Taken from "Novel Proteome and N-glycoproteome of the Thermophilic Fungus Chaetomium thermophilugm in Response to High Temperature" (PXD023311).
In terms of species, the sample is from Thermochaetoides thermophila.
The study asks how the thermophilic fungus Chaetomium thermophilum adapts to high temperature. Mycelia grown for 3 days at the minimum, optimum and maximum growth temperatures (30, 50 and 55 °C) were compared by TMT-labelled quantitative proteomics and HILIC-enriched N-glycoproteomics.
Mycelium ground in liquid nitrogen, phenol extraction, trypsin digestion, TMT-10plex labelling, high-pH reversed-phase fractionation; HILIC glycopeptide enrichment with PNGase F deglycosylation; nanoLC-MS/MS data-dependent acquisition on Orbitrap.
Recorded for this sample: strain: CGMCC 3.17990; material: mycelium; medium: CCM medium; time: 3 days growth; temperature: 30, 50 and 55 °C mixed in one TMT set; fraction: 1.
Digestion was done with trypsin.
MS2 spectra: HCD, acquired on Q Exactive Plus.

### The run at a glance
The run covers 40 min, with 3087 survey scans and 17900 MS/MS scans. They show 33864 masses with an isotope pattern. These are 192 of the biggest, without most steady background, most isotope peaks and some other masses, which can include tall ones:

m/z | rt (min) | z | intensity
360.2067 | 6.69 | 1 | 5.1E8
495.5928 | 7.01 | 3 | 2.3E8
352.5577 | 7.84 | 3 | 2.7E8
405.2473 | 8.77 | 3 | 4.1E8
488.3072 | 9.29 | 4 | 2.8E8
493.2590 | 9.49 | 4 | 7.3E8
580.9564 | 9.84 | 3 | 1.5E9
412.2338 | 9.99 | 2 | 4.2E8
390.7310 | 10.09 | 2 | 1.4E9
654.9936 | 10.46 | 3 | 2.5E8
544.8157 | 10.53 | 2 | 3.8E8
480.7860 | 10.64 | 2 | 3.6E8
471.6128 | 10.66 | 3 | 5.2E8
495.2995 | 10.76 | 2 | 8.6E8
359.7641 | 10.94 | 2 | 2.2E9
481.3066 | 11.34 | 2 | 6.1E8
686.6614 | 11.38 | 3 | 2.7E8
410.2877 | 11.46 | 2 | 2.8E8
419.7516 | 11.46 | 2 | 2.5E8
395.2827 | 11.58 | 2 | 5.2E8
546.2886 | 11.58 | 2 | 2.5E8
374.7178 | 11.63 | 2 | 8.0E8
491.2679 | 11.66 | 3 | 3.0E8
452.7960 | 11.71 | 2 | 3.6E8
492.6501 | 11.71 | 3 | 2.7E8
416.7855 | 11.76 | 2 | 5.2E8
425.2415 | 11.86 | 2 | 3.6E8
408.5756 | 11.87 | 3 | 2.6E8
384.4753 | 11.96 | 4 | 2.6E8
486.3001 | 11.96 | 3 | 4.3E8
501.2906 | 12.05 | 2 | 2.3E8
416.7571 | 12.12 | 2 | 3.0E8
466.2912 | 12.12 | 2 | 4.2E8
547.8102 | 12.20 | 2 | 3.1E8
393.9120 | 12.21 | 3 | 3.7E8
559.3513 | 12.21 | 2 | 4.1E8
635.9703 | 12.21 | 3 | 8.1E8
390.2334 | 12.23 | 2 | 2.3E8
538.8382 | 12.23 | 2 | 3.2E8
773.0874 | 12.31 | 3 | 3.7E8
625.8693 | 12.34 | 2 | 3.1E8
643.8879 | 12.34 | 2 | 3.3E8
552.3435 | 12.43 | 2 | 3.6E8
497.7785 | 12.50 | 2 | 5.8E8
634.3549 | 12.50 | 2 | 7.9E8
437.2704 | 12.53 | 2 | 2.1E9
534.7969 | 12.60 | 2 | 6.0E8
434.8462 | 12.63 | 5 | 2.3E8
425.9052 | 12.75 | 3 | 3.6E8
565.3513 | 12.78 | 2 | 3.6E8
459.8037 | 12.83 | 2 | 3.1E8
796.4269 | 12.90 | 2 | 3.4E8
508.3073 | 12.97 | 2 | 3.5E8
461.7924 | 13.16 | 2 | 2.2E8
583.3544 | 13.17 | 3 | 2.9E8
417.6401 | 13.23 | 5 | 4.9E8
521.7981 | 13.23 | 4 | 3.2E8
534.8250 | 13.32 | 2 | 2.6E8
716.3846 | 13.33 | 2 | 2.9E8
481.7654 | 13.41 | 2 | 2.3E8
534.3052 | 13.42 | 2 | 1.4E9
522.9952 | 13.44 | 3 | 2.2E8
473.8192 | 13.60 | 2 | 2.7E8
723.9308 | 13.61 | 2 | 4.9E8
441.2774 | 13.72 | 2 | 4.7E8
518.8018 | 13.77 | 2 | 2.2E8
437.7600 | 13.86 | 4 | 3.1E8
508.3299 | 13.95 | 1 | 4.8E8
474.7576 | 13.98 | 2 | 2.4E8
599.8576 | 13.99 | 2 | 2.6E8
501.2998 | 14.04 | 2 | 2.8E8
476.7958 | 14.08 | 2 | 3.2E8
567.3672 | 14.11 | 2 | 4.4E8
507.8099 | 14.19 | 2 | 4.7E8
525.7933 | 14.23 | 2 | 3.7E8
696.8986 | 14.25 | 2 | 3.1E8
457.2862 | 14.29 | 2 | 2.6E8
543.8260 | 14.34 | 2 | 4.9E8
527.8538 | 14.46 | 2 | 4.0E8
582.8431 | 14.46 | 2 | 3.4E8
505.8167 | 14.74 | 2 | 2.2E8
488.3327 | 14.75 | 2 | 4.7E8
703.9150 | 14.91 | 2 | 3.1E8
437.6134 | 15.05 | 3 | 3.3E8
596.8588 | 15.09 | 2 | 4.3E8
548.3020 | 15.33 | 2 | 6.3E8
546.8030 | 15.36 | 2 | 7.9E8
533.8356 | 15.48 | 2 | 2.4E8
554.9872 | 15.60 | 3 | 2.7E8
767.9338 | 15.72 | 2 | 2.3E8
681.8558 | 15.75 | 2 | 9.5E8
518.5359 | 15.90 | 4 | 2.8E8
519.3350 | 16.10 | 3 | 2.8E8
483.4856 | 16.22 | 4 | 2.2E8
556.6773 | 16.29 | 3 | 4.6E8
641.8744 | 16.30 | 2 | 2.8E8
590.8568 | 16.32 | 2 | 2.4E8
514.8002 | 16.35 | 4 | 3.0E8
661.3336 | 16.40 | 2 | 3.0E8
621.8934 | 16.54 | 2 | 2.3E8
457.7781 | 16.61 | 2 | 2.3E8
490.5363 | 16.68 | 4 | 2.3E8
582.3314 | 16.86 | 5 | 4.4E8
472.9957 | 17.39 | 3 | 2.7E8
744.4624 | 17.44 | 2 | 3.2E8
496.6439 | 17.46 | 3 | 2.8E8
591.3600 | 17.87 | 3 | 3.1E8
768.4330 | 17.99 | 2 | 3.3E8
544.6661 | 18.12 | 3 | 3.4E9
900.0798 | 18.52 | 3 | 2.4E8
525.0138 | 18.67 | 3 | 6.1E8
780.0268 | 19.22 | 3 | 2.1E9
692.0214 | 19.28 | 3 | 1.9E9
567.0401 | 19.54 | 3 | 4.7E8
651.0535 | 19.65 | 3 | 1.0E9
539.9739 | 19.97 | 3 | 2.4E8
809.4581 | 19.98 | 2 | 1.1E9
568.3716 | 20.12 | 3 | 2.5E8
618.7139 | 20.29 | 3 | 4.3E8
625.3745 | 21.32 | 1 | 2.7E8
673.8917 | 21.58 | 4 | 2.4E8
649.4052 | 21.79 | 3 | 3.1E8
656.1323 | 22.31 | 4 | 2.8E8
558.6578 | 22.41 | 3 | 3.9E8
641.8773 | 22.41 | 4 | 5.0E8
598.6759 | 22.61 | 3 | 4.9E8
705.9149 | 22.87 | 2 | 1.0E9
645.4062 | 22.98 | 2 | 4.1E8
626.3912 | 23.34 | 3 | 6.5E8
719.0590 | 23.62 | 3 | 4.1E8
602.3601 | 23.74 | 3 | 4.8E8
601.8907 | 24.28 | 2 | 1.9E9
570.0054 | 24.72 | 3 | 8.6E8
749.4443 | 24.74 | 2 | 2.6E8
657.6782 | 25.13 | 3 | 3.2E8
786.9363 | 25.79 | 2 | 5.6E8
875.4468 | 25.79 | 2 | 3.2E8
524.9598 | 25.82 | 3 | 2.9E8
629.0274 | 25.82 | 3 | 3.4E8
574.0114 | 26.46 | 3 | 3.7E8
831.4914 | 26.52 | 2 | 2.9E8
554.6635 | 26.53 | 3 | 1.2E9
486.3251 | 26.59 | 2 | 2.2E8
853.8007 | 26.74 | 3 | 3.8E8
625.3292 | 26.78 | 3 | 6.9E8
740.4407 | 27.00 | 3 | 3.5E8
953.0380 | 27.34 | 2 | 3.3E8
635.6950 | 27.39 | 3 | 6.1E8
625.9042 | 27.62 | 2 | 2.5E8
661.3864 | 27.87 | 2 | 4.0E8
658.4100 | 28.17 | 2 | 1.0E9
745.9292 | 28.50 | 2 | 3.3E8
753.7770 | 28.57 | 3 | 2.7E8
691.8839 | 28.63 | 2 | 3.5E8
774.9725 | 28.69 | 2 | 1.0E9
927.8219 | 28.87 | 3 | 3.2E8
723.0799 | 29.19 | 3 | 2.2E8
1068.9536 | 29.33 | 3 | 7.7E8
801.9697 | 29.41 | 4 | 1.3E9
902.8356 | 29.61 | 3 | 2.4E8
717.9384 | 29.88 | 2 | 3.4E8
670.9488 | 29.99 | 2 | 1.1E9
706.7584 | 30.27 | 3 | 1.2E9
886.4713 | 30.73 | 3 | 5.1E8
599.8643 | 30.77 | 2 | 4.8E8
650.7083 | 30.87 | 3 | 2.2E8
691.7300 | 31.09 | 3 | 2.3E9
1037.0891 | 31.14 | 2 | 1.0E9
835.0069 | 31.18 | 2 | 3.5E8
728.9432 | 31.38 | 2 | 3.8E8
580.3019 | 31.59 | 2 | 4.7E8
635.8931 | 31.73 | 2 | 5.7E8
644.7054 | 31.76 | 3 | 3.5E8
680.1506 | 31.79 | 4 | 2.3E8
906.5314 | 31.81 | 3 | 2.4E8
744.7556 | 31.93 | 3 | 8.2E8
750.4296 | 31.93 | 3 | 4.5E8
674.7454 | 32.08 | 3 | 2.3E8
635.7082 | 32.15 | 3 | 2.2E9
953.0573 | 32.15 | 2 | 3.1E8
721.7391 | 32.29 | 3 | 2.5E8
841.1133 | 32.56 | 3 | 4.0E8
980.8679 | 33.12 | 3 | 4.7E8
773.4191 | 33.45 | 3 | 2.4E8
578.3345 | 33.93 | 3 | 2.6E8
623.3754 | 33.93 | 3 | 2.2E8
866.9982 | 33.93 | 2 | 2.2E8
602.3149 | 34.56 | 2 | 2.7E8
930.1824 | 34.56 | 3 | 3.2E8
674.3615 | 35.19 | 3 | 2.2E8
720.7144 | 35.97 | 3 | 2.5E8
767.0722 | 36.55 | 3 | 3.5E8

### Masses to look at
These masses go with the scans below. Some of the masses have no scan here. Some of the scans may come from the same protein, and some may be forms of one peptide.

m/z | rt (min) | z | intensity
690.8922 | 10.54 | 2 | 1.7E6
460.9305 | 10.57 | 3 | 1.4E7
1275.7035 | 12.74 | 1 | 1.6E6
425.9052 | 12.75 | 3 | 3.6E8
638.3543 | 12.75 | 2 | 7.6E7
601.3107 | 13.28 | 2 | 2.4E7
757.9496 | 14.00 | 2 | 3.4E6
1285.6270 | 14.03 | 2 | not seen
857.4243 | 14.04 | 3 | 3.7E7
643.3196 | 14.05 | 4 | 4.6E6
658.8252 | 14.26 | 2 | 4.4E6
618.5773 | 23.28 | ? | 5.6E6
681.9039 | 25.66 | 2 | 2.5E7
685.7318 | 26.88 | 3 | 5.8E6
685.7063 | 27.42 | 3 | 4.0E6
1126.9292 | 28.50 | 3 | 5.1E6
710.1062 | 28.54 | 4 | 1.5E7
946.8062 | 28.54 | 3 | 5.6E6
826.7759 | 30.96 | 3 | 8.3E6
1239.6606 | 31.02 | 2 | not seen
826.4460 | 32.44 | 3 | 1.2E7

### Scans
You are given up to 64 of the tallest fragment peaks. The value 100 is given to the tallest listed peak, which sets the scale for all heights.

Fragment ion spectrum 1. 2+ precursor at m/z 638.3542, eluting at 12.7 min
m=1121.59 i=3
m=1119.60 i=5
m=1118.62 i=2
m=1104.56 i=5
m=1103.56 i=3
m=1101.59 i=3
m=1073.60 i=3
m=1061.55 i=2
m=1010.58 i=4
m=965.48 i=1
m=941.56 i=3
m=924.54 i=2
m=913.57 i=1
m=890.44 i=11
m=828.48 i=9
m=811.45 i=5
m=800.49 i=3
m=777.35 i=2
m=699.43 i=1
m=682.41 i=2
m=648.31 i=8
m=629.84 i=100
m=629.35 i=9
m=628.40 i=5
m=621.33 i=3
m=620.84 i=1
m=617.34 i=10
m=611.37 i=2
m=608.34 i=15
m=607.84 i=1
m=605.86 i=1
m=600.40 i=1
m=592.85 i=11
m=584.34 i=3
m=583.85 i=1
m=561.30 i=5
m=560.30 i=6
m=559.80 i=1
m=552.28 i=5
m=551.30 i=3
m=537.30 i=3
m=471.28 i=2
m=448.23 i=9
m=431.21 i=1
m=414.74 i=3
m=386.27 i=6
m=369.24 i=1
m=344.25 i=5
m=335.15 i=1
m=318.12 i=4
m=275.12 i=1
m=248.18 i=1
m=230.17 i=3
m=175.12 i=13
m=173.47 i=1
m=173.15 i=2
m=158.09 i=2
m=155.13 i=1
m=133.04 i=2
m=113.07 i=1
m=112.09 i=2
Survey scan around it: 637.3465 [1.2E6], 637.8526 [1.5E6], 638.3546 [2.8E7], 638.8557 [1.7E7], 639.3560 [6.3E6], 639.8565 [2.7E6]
Fragment annotation: 175.12 is y1 | 335.15 is y2 | 448.23 is y3 | 648.31 is y5 | 777.35 is y6 | 890.44 is y7 | 386.27 is b1 | 628.40 is b3 | 699.43 is b4 | 828.48 is b5 | 414.74 is b5^2 | 941.56 is b6 | 471.28 is b6^2 | 1101.59 is b7 | 551.30 is b7^2 | 158.09 is y1-NH3 | 318.12 is y2-NH3 | 431.21 is y3-NH3 | 611.37 is b3-NH3 | 682.41 is b4-NH3 | 811.45 is b5-NH3 | 924.54 is b6-NH3 | 600.40 is a3 | 800.49 is a5 | 913.57 is a6 | 1073.60 is a7 | 629.35 is parent-H2O^2 | 629.84 is parent-NH3^2 | 112.09 is immonium R-NH3 | 133.04 is immonium C(cam) | 230.17 is whole tag
Sequence: (tmt)-RLEAELC(cam)R, probability 99%
Source protein: LysM domain-containing protein (CTHT_0025200, G0S5W8, Chaetomium thermophilum)

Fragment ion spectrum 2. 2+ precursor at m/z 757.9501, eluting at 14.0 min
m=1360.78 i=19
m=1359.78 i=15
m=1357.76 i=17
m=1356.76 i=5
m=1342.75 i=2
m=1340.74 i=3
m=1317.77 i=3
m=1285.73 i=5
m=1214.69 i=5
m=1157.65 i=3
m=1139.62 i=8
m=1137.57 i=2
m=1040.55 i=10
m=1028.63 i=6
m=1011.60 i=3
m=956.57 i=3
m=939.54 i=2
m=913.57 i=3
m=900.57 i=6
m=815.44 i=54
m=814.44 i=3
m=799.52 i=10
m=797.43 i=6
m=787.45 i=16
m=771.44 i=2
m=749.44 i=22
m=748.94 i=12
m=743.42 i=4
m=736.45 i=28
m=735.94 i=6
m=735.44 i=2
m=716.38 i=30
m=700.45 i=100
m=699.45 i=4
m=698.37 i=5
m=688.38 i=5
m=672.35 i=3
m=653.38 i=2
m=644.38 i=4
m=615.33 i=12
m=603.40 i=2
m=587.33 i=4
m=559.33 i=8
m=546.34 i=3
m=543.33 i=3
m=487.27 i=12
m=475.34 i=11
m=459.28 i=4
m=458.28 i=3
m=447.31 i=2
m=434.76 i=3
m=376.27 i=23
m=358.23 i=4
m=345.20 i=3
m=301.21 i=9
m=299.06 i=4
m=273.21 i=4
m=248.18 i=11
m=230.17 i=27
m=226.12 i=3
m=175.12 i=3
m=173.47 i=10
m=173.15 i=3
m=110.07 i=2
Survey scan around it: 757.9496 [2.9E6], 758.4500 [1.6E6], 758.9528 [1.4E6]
Fragment annotation: 376.27 is y1 | 475.34 is y2 | 603.40 is y3 | 700.45 is y4 | 799.52 is y5 | 900.57 is y6 | 1028.63 is y7 | 1214.69 is y9 | 301.21 is b1 | 358.23 is b2 | 487.27 is b3 | 615.33 is b4 | 716.38 is b5 | 815.44 is b6 | 1040.55 is b8 | 1139.62 is b9 | 1011.60 is y7-NH3 | 698.37 is b5-H2O | 797.43 is b6-H2O | 273.21 is a1 | 459.28 is a3 | 587.33 is a4 | 688.38 is a5 | 787.45 is a6 | 748.94 is parent-H2O^2 | 749.44 is parent-NH3^2 | 226.12 is int PQ | 230.17 is whole tag
Sequence: (tmt)-AGEQTVPQVK(tmt), probability 99%
Source protein: Fcf2 pre-rRNA processing C-terminal domain-containing protein (CTHT_0022510, G0S4E3, Chaetomium thermophilum)

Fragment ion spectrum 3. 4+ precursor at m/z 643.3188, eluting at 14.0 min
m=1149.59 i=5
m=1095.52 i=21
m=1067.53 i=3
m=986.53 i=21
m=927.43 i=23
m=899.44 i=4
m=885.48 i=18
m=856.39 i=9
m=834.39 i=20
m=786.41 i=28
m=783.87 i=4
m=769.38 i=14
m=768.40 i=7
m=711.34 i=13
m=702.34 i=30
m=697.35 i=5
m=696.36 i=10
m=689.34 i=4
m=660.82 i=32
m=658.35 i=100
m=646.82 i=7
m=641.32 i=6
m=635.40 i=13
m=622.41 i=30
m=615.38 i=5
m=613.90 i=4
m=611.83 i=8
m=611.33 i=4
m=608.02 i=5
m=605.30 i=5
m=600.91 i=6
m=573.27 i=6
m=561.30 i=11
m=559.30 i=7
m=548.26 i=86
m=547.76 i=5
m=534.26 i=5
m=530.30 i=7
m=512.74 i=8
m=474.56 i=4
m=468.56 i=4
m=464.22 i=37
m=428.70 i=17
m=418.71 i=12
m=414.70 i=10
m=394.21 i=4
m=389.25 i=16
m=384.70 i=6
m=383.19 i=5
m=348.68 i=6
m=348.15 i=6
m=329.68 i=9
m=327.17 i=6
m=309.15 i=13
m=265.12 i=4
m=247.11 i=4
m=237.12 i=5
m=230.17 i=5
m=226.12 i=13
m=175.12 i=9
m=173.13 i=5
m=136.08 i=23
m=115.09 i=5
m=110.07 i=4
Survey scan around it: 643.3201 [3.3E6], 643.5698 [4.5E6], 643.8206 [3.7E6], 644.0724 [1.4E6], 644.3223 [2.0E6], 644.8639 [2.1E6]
Fragment annotation: 175.12 is y1 | 389.25 is y3 | 561.30 is y5 | 658.35 is y6 | 329.68 is y6^2 | 786.41 is y7 | 885.48 is y8 | 986.53 is y9 | 1149.59 is y10 | 559.30 is b5 | 696.36 is b6 | 348.68 is b6^2 | 856.39 is b7 | 428.70 is b7^2 | 927.43 is b8 | 464.22 is b8^2 | 512.74 is b9^2 | 1095.52 is b10 | 548.26 is b10^2 | 660.82 is b12^2 | 711.34 is b13^2 | 641.32 is y6-NH3 | 768.40 is y7-H2O | 769.38 is y7-NH3 | 384.70 is y7-H2O^2 | 702.34 is b13-H2O^2 | 783.87 is b14-H2O^2 | 834.39 is b15-H2O^2 | 899.44 is a8 | 1067.53 is a10 | 226.12 is int PQ | 237.12 is int TY-CO | 247.11 is int TY-H2O | 265.12 is int TY | 309.15 is int PQT-H2O | 327.17 is int PQT | 394.21 is int PAPQ | 110.07 is immonium H | 136.08 is immonium Y | 230.17 is whole tag
Sequence: (tmt)-SAGGGHC(cam)APAPQTYTVQPGDTLR, probability 99%
Source protein: LysM domain-containing protein (CTHT_0025200, G0S5W8, Chaetomium thermophilum)

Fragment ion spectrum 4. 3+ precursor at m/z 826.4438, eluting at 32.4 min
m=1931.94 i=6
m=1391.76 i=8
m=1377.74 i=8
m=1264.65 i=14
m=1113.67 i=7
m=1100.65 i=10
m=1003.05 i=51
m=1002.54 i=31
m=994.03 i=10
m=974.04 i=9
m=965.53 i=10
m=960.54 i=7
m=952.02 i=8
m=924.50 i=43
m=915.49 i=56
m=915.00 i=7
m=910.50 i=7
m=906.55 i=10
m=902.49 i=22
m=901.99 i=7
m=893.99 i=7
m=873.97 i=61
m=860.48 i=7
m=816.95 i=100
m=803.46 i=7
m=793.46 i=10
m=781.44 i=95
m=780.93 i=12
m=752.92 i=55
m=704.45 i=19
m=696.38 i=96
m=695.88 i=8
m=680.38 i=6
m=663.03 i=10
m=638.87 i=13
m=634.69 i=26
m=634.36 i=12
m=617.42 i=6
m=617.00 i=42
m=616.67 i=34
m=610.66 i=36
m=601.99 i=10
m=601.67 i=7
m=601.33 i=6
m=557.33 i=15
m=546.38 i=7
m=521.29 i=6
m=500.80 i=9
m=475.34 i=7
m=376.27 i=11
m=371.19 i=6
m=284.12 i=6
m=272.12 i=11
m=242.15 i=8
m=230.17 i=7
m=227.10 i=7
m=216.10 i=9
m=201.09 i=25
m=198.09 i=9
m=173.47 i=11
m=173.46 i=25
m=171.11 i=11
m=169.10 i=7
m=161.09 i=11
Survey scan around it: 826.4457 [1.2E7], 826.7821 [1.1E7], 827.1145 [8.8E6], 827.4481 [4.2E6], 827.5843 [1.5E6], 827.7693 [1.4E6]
Fragment annotation: 161.09 is y2 | 500.80 is b4^2 | 1113.67 is b5 | 557.33 is b5^2 | 638.87 is b6^2 | 1391.76 is b7 | 696.38 is b7^2 | 752.92 is b8^2 | 781.44 is b9^2 | 816.95 is b10^2 | 873.97 is b11^2 | 924.50 is b12^2 | 974.04 is b13^2 | 1002.54 is b14^2 | 272.12 is y3-H2O | 915.49 is b12-H2O^2 | 994.03 is b14-NH3^2 | 171.11 is int LG | 198.09 is int NT-H2O | 201.09 is int AE | 216.10 is int NT | 242.15 is int LGA | 371.19 is int GLAE | 230.17 is whole tag | 1003.05 is b14^2+i
Sequence: (tmt)-K(tmt)YYSIYDLGANTVGLAEAA, probability 99%
Source protein: Aspartic-type endopeptidase-like protein (CTHT_0016370, G0S288, Chaetomium thermophilum)

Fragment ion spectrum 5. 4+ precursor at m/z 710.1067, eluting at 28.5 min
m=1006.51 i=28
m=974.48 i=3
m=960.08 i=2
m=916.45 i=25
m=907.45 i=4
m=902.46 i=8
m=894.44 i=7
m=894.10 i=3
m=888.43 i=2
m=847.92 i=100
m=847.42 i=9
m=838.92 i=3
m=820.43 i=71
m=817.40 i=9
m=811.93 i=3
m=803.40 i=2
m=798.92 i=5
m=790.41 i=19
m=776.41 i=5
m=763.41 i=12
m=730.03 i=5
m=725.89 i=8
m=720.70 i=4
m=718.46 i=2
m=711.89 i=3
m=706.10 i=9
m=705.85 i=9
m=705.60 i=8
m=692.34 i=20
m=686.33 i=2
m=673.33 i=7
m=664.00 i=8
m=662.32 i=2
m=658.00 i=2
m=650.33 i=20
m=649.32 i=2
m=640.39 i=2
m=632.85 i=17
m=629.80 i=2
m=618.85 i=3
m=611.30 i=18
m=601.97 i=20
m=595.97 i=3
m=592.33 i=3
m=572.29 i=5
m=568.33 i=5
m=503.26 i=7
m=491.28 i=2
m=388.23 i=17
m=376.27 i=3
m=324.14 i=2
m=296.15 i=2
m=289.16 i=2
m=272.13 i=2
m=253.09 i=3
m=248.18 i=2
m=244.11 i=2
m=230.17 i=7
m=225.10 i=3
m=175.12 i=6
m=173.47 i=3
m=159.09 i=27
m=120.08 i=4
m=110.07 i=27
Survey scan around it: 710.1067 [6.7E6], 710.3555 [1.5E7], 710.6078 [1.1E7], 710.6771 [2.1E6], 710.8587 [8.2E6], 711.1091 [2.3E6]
Fragment annotation: 175.12 is y1 | 289.16 is y2 | 388.23 is y3 | 503.26 is y4 | 650.33 is y5 | 763.41 is y6 | 820.43 is y7 | 1006.51 is y8 | 572.29 is y9^2 | 629.80 is y10^2 | 491.28 is b2 | 592.33 is b3 | 568.33 is b6^2 | 632.85 is b7^2 | 725.89 is b8^2 | 790.41 is b9^2 | 847.92 is b10^2 | 916.45 is b11^2 | 611.30 is b11^3 | 673.33 is b12^3 | 692.34 is b13^3 | 730.03 is b14^3 | 817.40 is b16^3 | 888.43 is b18^3 | 272.13 is y2-NH3 | 803.40 is y7-NH3 | 838.92 is b10-H2O^2 | 907.45 is b11-H2O^2 | 705.60 is parent-H2O^4 | 705.85 is parent-NH3^4 | 225.10 is int DH-CO | 244.11 is int WG | 253.09 is int DH | 296.15 is int HW-CO | 324.14 is int HW | 110.07 is immonium H | 120.08 is immonium F | 159.09 is immonium W | 230.17 is whole tag | 706.10 is parent-NH3^4+i
Sequence: (tmt)-FNTEGK(tmt)EWEDHWGLFDVNR, probability 99%
Source protein: glucan endo-1,3-beta-D-glucosidase (CTHT_0003990, G0RZS2, Chaetomium thermophilum)

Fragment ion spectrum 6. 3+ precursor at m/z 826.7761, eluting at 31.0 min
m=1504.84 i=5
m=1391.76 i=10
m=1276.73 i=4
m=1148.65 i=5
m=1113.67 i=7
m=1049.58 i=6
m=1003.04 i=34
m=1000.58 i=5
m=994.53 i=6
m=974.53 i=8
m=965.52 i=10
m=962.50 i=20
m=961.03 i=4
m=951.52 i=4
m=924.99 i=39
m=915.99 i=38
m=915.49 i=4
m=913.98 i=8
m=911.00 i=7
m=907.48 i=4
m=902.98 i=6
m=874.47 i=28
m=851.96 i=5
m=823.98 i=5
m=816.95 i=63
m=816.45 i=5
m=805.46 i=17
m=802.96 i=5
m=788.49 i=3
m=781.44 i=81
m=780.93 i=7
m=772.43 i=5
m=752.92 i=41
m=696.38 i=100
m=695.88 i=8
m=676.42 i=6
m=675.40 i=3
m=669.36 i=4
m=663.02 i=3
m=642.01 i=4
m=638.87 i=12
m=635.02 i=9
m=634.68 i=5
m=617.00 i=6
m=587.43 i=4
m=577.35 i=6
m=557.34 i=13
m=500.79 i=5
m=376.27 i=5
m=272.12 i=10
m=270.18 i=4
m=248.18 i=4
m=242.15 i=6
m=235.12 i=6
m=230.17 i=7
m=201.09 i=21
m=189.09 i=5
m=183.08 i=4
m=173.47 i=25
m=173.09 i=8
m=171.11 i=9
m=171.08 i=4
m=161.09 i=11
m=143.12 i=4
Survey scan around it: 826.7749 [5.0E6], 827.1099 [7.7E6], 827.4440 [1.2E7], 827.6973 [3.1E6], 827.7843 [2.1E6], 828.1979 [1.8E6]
Relative to scan 4, this peptide measures about 1.00 Da heavier. The peaks in common include scan 4's b5^2, b6^2, b7, b7^2, b8^2, b9^2, b10^2 and y2. Shifted by that mass, divided by the ion's charge: scan 4's b11^2 to 874.47, b12^2 to 924.99, b13^2 to 974.53, b14^2 to 1003.04.
Fragment annotation: 161.09 is y2 | 587.43 is b1 | 1000.58 is b4 | 500.79 is b4^2 | 1113.67 is b5 | 557.34 is b5^2 | 1276.73 is b6 | 638.87 is b6^2 | 1391.76 is b7 | 696.38 is b7^2 | 1504.84 is b8 | 752.92 is b8^2 | 781.44 is b9^2 | 816.95 is b10^2 | 874.47 is b11^2 | 924.99 is b12^2 | 974.53 is b13^2 | 1003.04 is b14^2 | 272.12 is y3-H2O | 772.43 is b9-H2O^2 | 915.99 is b12-H2O^2 | 965.52 is b13-H2O^2 | 994.53 is b14-NH3^2 | 143.12 is int LG-CO | 171.11 is int LG | 173.09 is int AE-CO | 183.08 is int AE-H2O | 201.09 is int AE | 242.15 is int LGA | 270.18 is int VGL | 230.17 is whole tag
Sequence: (tmt)-K(tmt)YYSIYDLGAN(deam)TVGLAEAA, probability 99%
Source protein: Aspartic-type endopeptidase-like protein (CTHT_0016370, G0S288, Chaetomium thermophilum)

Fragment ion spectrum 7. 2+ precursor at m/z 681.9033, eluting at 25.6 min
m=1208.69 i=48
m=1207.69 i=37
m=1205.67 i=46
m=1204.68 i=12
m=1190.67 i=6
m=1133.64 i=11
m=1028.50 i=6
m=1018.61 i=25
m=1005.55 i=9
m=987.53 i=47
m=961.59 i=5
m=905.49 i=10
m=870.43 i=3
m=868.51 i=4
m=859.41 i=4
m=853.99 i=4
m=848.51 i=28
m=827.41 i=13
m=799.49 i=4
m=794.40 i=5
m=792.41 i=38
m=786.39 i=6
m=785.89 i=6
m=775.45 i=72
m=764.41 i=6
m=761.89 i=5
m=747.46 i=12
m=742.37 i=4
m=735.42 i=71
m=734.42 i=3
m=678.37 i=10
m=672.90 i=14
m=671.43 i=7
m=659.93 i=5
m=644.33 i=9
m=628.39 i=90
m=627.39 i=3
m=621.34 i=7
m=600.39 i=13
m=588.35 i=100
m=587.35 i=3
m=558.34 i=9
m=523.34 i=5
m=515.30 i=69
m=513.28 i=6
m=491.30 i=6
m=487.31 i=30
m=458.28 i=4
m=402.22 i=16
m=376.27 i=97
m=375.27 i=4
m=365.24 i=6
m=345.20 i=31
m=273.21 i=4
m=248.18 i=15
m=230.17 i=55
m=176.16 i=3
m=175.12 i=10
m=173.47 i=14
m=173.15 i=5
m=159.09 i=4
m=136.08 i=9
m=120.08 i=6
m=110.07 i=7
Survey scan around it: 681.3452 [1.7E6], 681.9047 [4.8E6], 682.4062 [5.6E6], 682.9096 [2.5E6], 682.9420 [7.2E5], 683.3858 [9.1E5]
Fragment annotation: 376.27 is y1 | 491.30 is y2 | 588.35 is y3 | 735.42 is y4 | 848.51 is y5 | 961.59 is y6 | 1018.61 is y7 | 345.20 is b1 | 402.22 is b2 | 515.30 is b3 | 628.39 is b4 | 775.45 is b5 | 987.53 is b7 | 487.31 is a3 | 600.39 is a4 | 747.46 is a5 | 672.90 is parent-H2O^2 | 120.08 is immonium F | 230.17 is whole tag
Sequence: (tmt)-DGLIFPDK(tmt), probability 99%
Source protein: type I protein arginine methyltransferase (CTHT_0052770, G0SDS0, Chaetomium thermophilum)

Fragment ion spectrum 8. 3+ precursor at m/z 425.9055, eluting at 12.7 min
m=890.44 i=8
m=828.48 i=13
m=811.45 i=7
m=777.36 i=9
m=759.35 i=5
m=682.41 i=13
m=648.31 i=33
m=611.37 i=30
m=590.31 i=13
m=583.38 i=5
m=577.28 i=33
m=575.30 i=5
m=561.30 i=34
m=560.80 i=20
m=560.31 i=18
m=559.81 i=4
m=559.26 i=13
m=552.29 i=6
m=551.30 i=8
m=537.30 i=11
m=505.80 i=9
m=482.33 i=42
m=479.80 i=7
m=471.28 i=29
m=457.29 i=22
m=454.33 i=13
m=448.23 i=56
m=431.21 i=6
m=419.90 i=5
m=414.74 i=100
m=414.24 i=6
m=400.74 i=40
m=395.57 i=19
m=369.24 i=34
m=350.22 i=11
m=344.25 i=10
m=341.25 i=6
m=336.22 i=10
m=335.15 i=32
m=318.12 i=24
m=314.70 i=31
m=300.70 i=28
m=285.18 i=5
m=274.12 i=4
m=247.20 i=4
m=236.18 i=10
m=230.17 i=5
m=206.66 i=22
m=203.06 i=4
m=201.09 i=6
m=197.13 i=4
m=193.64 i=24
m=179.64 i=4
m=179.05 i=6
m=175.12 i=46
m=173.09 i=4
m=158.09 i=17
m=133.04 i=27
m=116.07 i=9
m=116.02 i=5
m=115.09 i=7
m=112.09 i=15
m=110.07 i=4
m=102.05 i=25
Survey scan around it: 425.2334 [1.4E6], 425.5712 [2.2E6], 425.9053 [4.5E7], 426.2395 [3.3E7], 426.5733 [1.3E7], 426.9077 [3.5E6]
The same neutral mass as scan 1, at another charge and at about the same time. Recurring here: scan 1's b6^2, b7^2, y1, y2, y3, y5, y6 and y7.
Fragment annotation: 175.12 is y1 | 335.15 is y2 | 448.23 is y3 | 577.28 is y4 | 648.31 is y5 | 777.36 is y6 | 890.44 is y7 | 193.64 is b1^2 | 314.70 is b3^2 | 350.22 is b4^2 | 828.48 is b5 | 414.74 is b5^2 | 471.28 is b6^2 | 551.30 is b7^2 | 158.09 is y1-NH3 | 318.12 is y2-NH3 | 431.21 is y3-NH3 | 559.26 is y4-H2O | 759.35 is y6-H2O | 482.33 is b2-NH3 | 611.37 is b3-NH3 | 682.41 is b4-NH3 | 811.45 is b5-NH3 | 419.90 is parent-H2O^3 | 173.09 is int EA-CO | 201.09 is int EA | 274.12 is int LC(cam) | 102.05 is immonium E | 112.09 is immonium R-NH3 | 133.04 is immonium C(cam) | 230.17 is whole tag
Sequence: (tmt)-RLEAELC(cam)R, probability 99%
Source protein: LysM domain-containing protein (CTHT_0025200, G0S5W8, Chaetomium thermophilum)

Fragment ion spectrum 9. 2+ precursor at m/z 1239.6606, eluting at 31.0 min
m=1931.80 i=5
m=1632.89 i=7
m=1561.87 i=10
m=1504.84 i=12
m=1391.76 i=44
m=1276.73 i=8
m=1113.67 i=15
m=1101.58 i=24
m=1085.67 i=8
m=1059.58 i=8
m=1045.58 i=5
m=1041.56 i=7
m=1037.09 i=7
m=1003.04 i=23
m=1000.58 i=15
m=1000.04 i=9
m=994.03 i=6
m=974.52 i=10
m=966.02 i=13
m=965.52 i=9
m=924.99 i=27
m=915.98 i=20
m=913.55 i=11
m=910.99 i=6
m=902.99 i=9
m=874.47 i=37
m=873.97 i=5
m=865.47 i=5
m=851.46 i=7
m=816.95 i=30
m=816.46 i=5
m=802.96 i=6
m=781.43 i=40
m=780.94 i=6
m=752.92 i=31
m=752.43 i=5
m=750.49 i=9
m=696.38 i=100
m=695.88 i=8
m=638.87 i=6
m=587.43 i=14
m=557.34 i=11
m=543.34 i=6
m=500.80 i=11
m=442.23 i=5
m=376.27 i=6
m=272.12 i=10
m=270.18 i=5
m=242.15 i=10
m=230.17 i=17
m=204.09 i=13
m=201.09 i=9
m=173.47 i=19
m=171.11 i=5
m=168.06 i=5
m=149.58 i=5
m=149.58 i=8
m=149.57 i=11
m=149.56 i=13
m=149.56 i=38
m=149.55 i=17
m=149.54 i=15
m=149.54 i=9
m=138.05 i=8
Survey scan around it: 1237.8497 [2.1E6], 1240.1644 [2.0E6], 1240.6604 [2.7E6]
The same neutral mass as scan 6, in a different charge state and at about the same time. The peaks in common include that scan's b7, b8, b9^2, b10^2, b11^2, b12^2, b13^2 and b14^2.
Fragment annotation: 587.43 is b1 | 750.49 is b2 | 913.55 is b3 | 1000.58 is b4 | 1113.67 is b5 | 1276.73 is b6 | 1391.76 is b7 | 1504.84 is b8 | 1561.87 is b9 | 781.43 is b9^2 | 1632.89 is b10 | 816.95 is b10^2 | 874.47 is b11^2 | 924.99 is b12^2 | 974.52 is b13^2 | 1003.04 is b14^2 | 1059.58 is b15^2 | 272.12 is y3-H2O | 865.47 is b11-H2O^2 | 915.98 is b12-H2O^2 | 965.52 is b13-H2O^2 | 966.02 is b13-NH3^2 | 994.03 is b14-H2O^2 | 1085.67 is a5 | 171.11 is int LG | 201.09 is int AE | 242.15 is int LGA | 270.18 is int VGL | 230.17 is whole tag
Sequence: (tmt)-K(tmt)YYSIYDLGAN(deam)TVGLAEAA, probability 99%
Source protein: Aspartic-type endopeptidase-like protein (CTHT_0016370, G0S288, Chaetomium thermophilum)

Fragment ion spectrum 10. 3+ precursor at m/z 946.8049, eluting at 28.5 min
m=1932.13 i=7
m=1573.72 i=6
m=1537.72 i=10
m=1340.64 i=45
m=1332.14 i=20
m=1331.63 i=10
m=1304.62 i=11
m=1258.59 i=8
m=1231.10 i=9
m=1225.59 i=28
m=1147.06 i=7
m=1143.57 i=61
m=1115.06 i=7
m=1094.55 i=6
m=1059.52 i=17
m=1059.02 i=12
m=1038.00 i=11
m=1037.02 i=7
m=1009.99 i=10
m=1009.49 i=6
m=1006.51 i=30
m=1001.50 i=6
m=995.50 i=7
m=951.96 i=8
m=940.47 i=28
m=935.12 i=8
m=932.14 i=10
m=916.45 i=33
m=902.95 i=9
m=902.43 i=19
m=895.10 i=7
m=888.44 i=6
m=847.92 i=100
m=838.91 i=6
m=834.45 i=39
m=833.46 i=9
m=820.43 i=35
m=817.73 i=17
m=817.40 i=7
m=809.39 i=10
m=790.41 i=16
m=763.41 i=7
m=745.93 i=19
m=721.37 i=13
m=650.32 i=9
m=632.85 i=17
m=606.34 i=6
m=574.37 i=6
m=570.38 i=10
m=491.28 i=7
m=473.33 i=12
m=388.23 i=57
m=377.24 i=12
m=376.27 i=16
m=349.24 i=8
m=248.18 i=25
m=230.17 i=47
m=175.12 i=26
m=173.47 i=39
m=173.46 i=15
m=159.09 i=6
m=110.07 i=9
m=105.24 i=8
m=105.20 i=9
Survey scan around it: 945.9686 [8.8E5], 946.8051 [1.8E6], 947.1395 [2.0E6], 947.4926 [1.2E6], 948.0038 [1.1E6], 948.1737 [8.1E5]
Fragment annotation: 175.12 is y1 | 388.23 is y3 | 650.32 is y5 | 763.41 is y6 | 820.43 is y7 | 1006.51 is y8 | 1143.57 is y9 | 1258.59 is y10 | 1573.72 is y12 | 1059.02 is y15^2 | 1231.10 is y18^2 | 377.24 is b1 | 491.28 is b2 | 721.37 is b4 | 632.85 is b7^2 | 790.41 is b9^2 | 847.92 is b10^2 | 916.45 is b11^2 | 1009.49 is b12^2 | 1038.00 is b13^2 | 1094.55 is b14^2 | 1225.59 is b16^2 | 1332.14 is b18^2 | 838.91 is b10-H2O^2 | 349.24 is a1 | 940.47 is parent-H2O^3 | 110.07 is immonium H | 159.09 is immonium W | 230.17 is whole tag | 1009.99 is b12^2+i | 1059.52 is y15^2+i
Sequence: (tmt)-FNTEGK(tmt)EWEDHWGLFDVNR as its M+1 isotope, probability 99%
Source protein: glucan endo-1,3-beta-D-glucosidase (CTHT_0003990, G0RZS2, Chaetomium thermophilum)

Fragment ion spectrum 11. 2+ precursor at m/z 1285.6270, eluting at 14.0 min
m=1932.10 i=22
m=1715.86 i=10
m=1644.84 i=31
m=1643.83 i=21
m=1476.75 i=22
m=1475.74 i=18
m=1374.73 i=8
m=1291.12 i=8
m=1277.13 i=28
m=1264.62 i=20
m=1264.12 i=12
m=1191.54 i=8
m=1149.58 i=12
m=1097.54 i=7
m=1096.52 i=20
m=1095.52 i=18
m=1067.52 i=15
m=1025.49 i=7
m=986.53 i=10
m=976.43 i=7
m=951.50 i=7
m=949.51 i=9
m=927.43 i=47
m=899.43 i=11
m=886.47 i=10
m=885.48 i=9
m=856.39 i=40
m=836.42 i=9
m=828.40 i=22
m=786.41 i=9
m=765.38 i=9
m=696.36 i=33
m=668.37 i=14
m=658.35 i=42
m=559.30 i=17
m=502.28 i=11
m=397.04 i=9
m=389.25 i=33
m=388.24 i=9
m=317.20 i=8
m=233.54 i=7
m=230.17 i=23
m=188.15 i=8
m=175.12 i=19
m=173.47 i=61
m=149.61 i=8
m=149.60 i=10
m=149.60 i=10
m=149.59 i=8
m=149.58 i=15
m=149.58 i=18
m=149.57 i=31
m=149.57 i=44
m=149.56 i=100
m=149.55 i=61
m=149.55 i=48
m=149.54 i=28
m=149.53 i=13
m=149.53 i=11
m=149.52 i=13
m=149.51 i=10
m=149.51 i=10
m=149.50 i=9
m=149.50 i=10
Same neutral mass as scan 3, in a different charge state and at about the same time. Shared peaks include that scan's b10, y1, y3, y6, y7, y8, y9 and y10.
Fragment annotation: 175.12 is y1 | 389.25 is y3 | 658.35 is y6 | 786.41 is y7 | 885.48 is y8 | 986.53 is y9 | 1149.58 is y10 | 1475.74 is y13 | 1643.83 is y15 | 317.20 is b1 | 388.24 is b2 | 502.28 is b4 | 559.30 is b5 | 696.36 is b6 | 856.39 is b7 | 927.43 is b8 | 1095.52 is b10 | 765.38 is y14-NH3^2 | 1025.49 is b19-NH3^2 | 668.37 is a6 | 828.40 is a7 | 899.43 is a8 | 1067.52 is a10 | 1277.13 is parent-NH3^2 | 230.17 is whole tag | 1096.52 is b10+i | 1476.75 is y13+i | 1644.84 is y15+i
Sequence: (tmt)-SAGGGHC(cam)APAPQTYTVQPGDTLR, probability 99%
Source protein: LysM domain-containing protein (CTHT_0025200, G0S5W8, Chaetomium thermophilum)

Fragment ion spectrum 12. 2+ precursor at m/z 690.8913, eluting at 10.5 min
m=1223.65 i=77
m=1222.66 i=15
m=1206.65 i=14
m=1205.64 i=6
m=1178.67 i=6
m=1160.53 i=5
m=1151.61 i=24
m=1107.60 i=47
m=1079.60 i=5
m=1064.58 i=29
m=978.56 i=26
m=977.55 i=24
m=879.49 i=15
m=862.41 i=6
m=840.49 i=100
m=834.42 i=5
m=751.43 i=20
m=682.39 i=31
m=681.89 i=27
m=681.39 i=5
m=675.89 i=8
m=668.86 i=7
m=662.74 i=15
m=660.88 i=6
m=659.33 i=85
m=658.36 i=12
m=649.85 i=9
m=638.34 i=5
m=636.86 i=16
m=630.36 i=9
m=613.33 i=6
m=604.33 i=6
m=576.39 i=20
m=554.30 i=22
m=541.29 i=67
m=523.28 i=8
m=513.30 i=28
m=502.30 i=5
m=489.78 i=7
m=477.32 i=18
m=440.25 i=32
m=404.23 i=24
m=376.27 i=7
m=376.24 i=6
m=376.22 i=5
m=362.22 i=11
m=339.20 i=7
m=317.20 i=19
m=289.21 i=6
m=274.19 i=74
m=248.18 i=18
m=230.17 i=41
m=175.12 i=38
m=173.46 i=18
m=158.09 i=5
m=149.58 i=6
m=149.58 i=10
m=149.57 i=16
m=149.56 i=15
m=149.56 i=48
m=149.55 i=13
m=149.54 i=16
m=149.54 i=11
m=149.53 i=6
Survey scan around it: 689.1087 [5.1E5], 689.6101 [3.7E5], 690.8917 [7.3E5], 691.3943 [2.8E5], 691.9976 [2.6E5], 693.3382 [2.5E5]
Fragment annotation: 175.12 is y1 | 274.19 is y2 | 502.30 is y4 | 630.36 is y5 | 840.49 is y7 | 977.55 is y8 | 1064.58 is y9 | 317.20 is b1 | 404.23 is b2 | 541.29 is b3 | 638.34 is b4 | 751.43 is b5 | 376.22 is b5^2 | 879.49 is b6 | 440.25 is b6^2 | 978.56 is b7 | 489.78 is b7^2 | 1107.60 is b8 | 554.30 is b8^2 | 158.09 is y1-NH3 | 613.33 is y5-NH3 | 523.28 is b3-H2O | 289.21 is a1 | 376.24 is a2 | 513.30 is a3 | 1079.60 is a8 | 681.89 is parent-H2O^2 | 682.39 is parent-NH3^2 | 339.20 is int PIQ | 230.17 is whole tag
Sequence: (tmt)-SSHPIQVEVR, probability 99%
Source protein: Aminopeptidase (CTHT_0020550, G0S3C8, Chaetomium thermophilum)

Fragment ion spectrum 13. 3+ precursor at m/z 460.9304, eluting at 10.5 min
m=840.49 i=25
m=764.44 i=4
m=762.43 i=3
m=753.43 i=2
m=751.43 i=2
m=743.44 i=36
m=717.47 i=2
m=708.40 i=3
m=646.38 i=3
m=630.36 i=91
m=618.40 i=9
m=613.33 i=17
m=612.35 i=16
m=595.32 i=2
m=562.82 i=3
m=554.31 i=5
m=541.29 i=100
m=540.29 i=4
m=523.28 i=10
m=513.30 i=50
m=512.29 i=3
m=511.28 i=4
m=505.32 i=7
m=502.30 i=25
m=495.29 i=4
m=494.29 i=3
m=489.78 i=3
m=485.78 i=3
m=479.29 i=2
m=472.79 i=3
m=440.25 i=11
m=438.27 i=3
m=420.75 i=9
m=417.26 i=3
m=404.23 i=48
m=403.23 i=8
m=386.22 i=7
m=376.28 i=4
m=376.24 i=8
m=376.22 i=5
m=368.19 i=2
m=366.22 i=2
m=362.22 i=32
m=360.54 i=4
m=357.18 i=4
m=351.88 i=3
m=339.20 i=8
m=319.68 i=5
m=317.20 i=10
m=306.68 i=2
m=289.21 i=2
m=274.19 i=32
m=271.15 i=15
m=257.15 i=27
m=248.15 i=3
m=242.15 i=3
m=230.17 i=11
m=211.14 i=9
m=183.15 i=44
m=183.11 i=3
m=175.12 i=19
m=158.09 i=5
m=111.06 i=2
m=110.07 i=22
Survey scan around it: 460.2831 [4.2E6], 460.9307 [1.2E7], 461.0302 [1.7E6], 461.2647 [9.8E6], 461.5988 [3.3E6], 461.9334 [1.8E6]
Same neutral mass as scan 12, in a different charge state and at about the same time. The peaks in common include that scan's b6^2, b7^2, b8^2, y1, y2, y4, y5 and y7.
Fragment annotation: 175.12 is y1 | 274.19 is y2 | 403.23 is y3 | 502.30 is y4 | 630.36 is y5 | 743.44 is y6 | 840.49 is y7 | 420.75 is y7^2 | 317.20 is b1 | 404.23 is b2 | 541.29 is b3 | 271.15 is b3^2 | 319.68 is b4^2 | 751.43 is b5 | 376.22 is b5^2 | 440.25 is b6^2 | 489.78 is b7^2 | 554.31 is b8^2 | 158.09 is y1-NH3 | 612.35 is y5-H2O | 613.33 is y5-NH3 | 306.68 is y5-H2O^2 | 386.22 is b2-H2O | 523.28 is b3-H2O | 595.32 is b9-NH3^2 | 289.21 is a1 | 376.24 is a2 | 513.30 is a3 | 183.15 is int PI-CO | 211.14 is int PI | 242.15 is int IQ | 339.20 is int PIQ | 357.18 is int QVE | 438.27 is int PIQV | 110.07 is immonium H | 230.17 is whole tag
Sequence: (tmt)-SSHPIQVEVR, probability 99%
Source protein: Aminopeptidase (CTHT_0020550, G0S3C8, Chaetomium thermophilum)

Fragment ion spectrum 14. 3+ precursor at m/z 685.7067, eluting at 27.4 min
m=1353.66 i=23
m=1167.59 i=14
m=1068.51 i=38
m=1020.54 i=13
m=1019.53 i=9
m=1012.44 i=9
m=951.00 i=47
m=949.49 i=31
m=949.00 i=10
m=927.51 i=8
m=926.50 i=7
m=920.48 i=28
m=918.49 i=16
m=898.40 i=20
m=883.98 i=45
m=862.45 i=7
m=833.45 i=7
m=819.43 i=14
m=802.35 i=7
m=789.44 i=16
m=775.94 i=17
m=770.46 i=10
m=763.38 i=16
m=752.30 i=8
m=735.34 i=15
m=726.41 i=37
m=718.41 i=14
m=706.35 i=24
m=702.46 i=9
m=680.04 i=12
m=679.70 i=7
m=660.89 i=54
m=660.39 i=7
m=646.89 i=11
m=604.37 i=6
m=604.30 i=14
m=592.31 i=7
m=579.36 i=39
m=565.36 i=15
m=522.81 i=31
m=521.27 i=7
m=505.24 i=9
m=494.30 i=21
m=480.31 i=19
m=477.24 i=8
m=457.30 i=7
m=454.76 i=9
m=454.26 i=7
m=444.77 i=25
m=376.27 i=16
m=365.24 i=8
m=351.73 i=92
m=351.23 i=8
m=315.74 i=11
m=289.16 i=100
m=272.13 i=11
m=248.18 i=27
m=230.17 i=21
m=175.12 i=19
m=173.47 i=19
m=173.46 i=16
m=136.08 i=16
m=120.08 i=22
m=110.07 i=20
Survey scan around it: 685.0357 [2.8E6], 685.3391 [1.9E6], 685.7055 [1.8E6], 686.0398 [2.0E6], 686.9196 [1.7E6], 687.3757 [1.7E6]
Fragment annotation: 175.12 is y1 | 289.16 is y2 | 505.24 is y4 | 604.30 is y5 | 735.34 is y6 | 898.40 is y7 | 1068.51 is y9 | 1167.59 is y10 | 1353.66 is y11 | 702.46 is b2 | 351.73 is b2^2 | 444.77 is b3^2 | 494.30 is b4^2 | 522.81 is b5^2 | 579.36 is b6^2 | 660.89 is b7^2 | 726.41 is b8^2 | 775.94 is b9^2 | 883.98 is b11^2 | 272.13 is y2-NH3 | 679.70 is parent-H2O^3 | 680.04 is parent-NH3^3 | 136.08 is immonium Y | 230.17 is whole tag
Sequence: (tmt)-K(tmt)DWVGLYMVTDNR, probability 99%
Source protein: Phosphatidylethanolamine N-methyltransferase (CTHT_0033810, G0S5W0, Chaetomium thermophilum)
Apparently also in the isolation window: (tmt)-NIFGGAETLTINASTGTR, 3+, precursor 684.70. Ions: 457.30 is b2 | 521.27 is y5 | 592.31 is y6 | 604.37 is b3 | 706.35 is y7 | 718.41 is b5 | 789.44 is b6 | 819.43 is y8 | 918.49 is b7 | 920.48 is y9 | 1019.53 is b8

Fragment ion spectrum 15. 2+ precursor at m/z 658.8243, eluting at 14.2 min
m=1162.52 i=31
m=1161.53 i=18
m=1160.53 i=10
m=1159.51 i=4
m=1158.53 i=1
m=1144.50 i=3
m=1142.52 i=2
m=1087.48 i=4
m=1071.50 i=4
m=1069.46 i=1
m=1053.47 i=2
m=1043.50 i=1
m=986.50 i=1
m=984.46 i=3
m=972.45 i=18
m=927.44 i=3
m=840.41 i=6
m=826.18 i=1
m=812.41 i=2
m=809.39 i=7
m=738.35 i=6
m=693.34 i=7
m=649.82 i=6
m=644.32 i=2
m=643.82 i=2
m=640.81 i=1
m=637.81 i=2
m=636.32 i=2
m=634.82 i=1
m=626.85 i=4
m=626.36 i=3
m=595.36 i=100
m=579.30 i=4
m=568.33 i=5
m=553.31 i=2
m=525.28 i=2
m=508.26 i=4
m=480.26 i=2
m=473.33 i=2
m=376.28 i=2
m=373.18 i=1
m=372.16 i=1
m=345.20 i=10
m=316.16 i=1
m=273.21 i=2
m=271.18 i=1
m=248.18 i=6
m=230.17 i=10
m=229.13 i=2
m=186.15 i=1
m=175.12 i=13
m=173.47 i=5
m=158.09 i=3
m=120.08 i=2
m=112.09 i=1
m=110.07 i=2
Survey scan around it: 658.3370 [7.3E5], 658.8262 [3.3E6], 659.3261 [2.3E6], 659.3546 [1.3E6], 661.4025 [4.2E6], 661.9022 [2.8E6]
Fragment annotation: 175.12 is y1 | 738.35 is y8 | 809.39 is y9 | 972.45 is y10 | 345.20 is b1 | 508.26 is b2 | 579.30 is b3 | 636.32 is b4 | 693.34 is b5 | 840.41 is b6 | 927.44 is b7 | 984.46 is b8 | 1071.50 is b9 | 1142.52 is b10 | 158.09 is y1-NH3 | 229.13 is y2-NH3 | 316.16 is y3-NH3 | 373.18 is y4-NH3 | 1053.47 is b9-H2O | 480.26 is a2 | 812.41 is a6 | 1043.50 is a9 | 649.82 is parent-H2O^2 | 112.09 is immonium R-NH3 | 120.08 is immonium F | 230.17 is whole tag
Sequence: (tmt)-N(deam)YAGGFSGSAR, probability 99%
Source protein: LysM domain-containing protein (CTHT_0025200, G0S5W8, Chaetomium thermophilum)

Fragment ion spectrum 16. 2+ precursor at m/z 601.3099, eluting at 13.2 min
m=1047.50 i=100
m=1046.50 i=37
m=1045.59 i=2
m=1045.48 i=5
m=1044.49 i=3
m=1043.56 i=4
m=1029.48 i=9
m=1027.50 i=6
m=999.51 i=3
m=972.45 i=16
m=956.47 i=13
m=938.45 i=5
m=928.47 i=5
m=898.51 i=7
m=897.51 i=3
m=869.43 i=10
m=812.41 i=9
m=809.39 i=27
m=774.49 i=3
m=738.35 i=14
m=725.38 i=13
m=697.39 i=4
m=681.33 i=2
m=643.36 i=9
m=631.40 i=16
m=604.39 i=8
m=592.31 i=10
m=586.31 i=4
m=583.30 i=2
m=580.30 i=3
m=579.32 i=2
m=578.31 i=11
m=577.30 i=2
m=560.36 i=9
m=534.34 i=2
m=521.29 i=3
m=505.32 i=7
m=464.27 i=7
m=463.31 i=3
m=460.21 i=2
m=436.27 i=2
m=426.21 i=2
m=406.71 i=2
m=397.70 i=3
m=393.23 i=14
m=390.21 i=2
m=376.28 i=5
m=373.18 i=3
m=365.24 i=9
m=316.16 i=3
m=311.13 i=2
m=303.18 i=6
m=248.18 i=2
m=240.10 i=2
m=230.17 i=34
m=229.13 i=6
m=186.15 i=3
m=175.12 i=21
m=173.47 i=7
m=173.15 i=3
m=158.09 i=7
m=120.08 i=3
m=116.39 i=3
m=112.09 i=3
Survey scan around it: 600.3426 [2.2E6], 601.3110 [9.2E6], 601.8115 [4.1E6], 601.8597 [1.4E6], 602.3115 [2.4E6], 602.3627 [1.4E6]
Compared with scan 15, this peptide measures about 115.03 Da lighter. Shared peaks include that scan's y1, y8 and y9. Shifted by that mass: that scan's b2 to 393.23 (b1 here), b3 to 464.27 (b2 here), b4 to 521.29 (b3 here), b5 to 578.31 (b4 here), b6 to 725.38 (b5 here).
Fragment annotation: 175.12 is y1 | 390.21 is y4 | 681.33 is y7 | 738.35 is y8 | 809.39 is y9 | 393.23 is b1 | 464.27 is b2 | 521.29 is b3 | 578.31 is b4 | 725.38 is b5 | 812.41 is b6 | 869.43 is b7 | 956.47 is b8 | 1027.50 is b9 | 158.09 is y1-NH3 | 229.13 is y2-NH3 | 316.16 is y3-NH3 | 373.18 is y4-NH3 | 460.21 is y5-NH3 | 938.45 is b8-H2O | 365.24 is a1 | 436.27 is a2 | 697.39 is a5 | 928.47 is a8 | 999.51 is a9 | 592.31 is parent-H2O^2 | 112.09 is immonium R-NH3 | 120.08 is immonium F | 230.17 is whole tag
Sequence: (tmt)-YAGGFSGSAR, probability 99%
Source protein: LysM domain-containing protein (CTHT_0025200, G0S5W8, Chaetomium thermophilum)

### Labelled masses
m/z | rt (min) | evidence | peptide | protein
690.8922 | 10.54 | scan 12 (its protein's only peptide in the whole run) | (tmt)-SSHPIQVEVR | Aminopeptidase (G0S3C8) (rests on one peptide)
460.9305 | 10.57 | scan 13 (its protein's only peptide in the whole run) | (tmt)-SSHPIQVEVR | Aminopeptidase (G0S3C8) (rests on one peptide)
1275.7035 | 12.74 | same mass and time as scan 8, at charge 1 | (tmt)-RLEAELC(cam)R | LysM domain-containing protein (G0S5W8)
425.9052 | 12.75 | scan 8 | (tmt)-RLEAELC(cam)R | LysM domain-containing protein (G0S5W8)
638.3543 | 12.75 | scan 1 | (tmt)-RLEAELC(cam)R | LysM domain-containing protein (G0S5W8)
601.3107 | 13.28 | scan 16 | (tmt)-YAGGFSGSAR | LysM domain-containing protein (G0S5W8)
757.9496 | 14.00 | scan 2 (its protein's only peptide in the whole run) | (tmt)-AGEQTVPQVK(tmt) | Fcf2 pre-rRNA processing C-terminal domain-containing protein (G0S4E3) (rests on one peptide)
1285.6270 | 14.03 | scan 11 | (tmt)-SAGGGHC(cam)APAPQTYTVQPGDTLR | LysM domain-containing protein (G0S5W8)
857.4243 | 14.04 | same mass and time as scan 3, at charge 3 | (tmt)-SAGGGHC(cam)APAPQTYTVQPGDTLR | LysM domain-containing protein (G0S5W8)
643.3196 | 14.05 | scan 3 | (tmt)-SAGGGHC(cam)APAPQTYTVQPGDTLR | LysM domain-containing protein (G0S5W8)
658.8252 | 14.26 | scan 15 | (tmt)-N(deam)YAGGFSGSAR | LysM domain-containing protein (G0S5W8)
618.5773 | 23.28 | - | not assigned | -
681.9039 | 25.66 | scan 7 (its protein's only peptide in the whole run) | (tmt)-DGLIFPDK(tmt) | type I protein arginine methyltransferase (G0SDS0) (rests on one peptide)
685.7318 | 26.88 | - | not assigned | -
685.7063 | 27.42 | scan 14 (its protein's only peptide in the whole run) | (tmt)-K(tmt)DWVGLYMVTDNR | Phosphatidylethanolamine N-methyltransferase (G0S5W0) (rests on one peptide)
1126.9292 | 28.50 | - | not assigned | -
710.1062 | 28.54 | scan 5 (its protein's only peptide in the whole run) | (tmt)-FNTEGK(tmt)EWEDHWGLFDVNR | glucan endo-1,3-beta-D-glucosidase (G0RZS2) (rests on one peptide)
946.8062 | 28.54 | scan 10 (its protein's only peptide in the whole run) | (tmt)-FNTEGK(tmt)EWEDHWGLFDVNR as its M+1 isotope | glucan endo-1,3-beta-D-glucosidase (G0RZS2) (rests on one peptide)
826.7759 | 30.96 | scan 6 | (tmt)-K(tmt)YYSIYDLGAN(deam)TVGLAEAA | Aspartic-type endopeptidase-like protein (G0S288)
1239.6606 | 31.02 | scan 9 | (tmt)-K(tmt)YYSIYDLGAN(deam)TVGLAEAA | Aspartic-type endopeptidase-like protein (G0S288)
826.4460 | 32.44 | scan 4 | (tmt)-K(tmt)YYSIYDLGANTVGLAEAA | Aspartic-type endopeptidase-like protein (G0S288)

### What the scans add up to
- Scans 1, 3, 8, 11, 15 and 16: 4 peptides of LysM domain-containing protein (CTHT_0025200, G0S5W8, Chaetomium thermophilum). These scans cover residues 149-159, 208-230 and 294-301 of its 327 residues.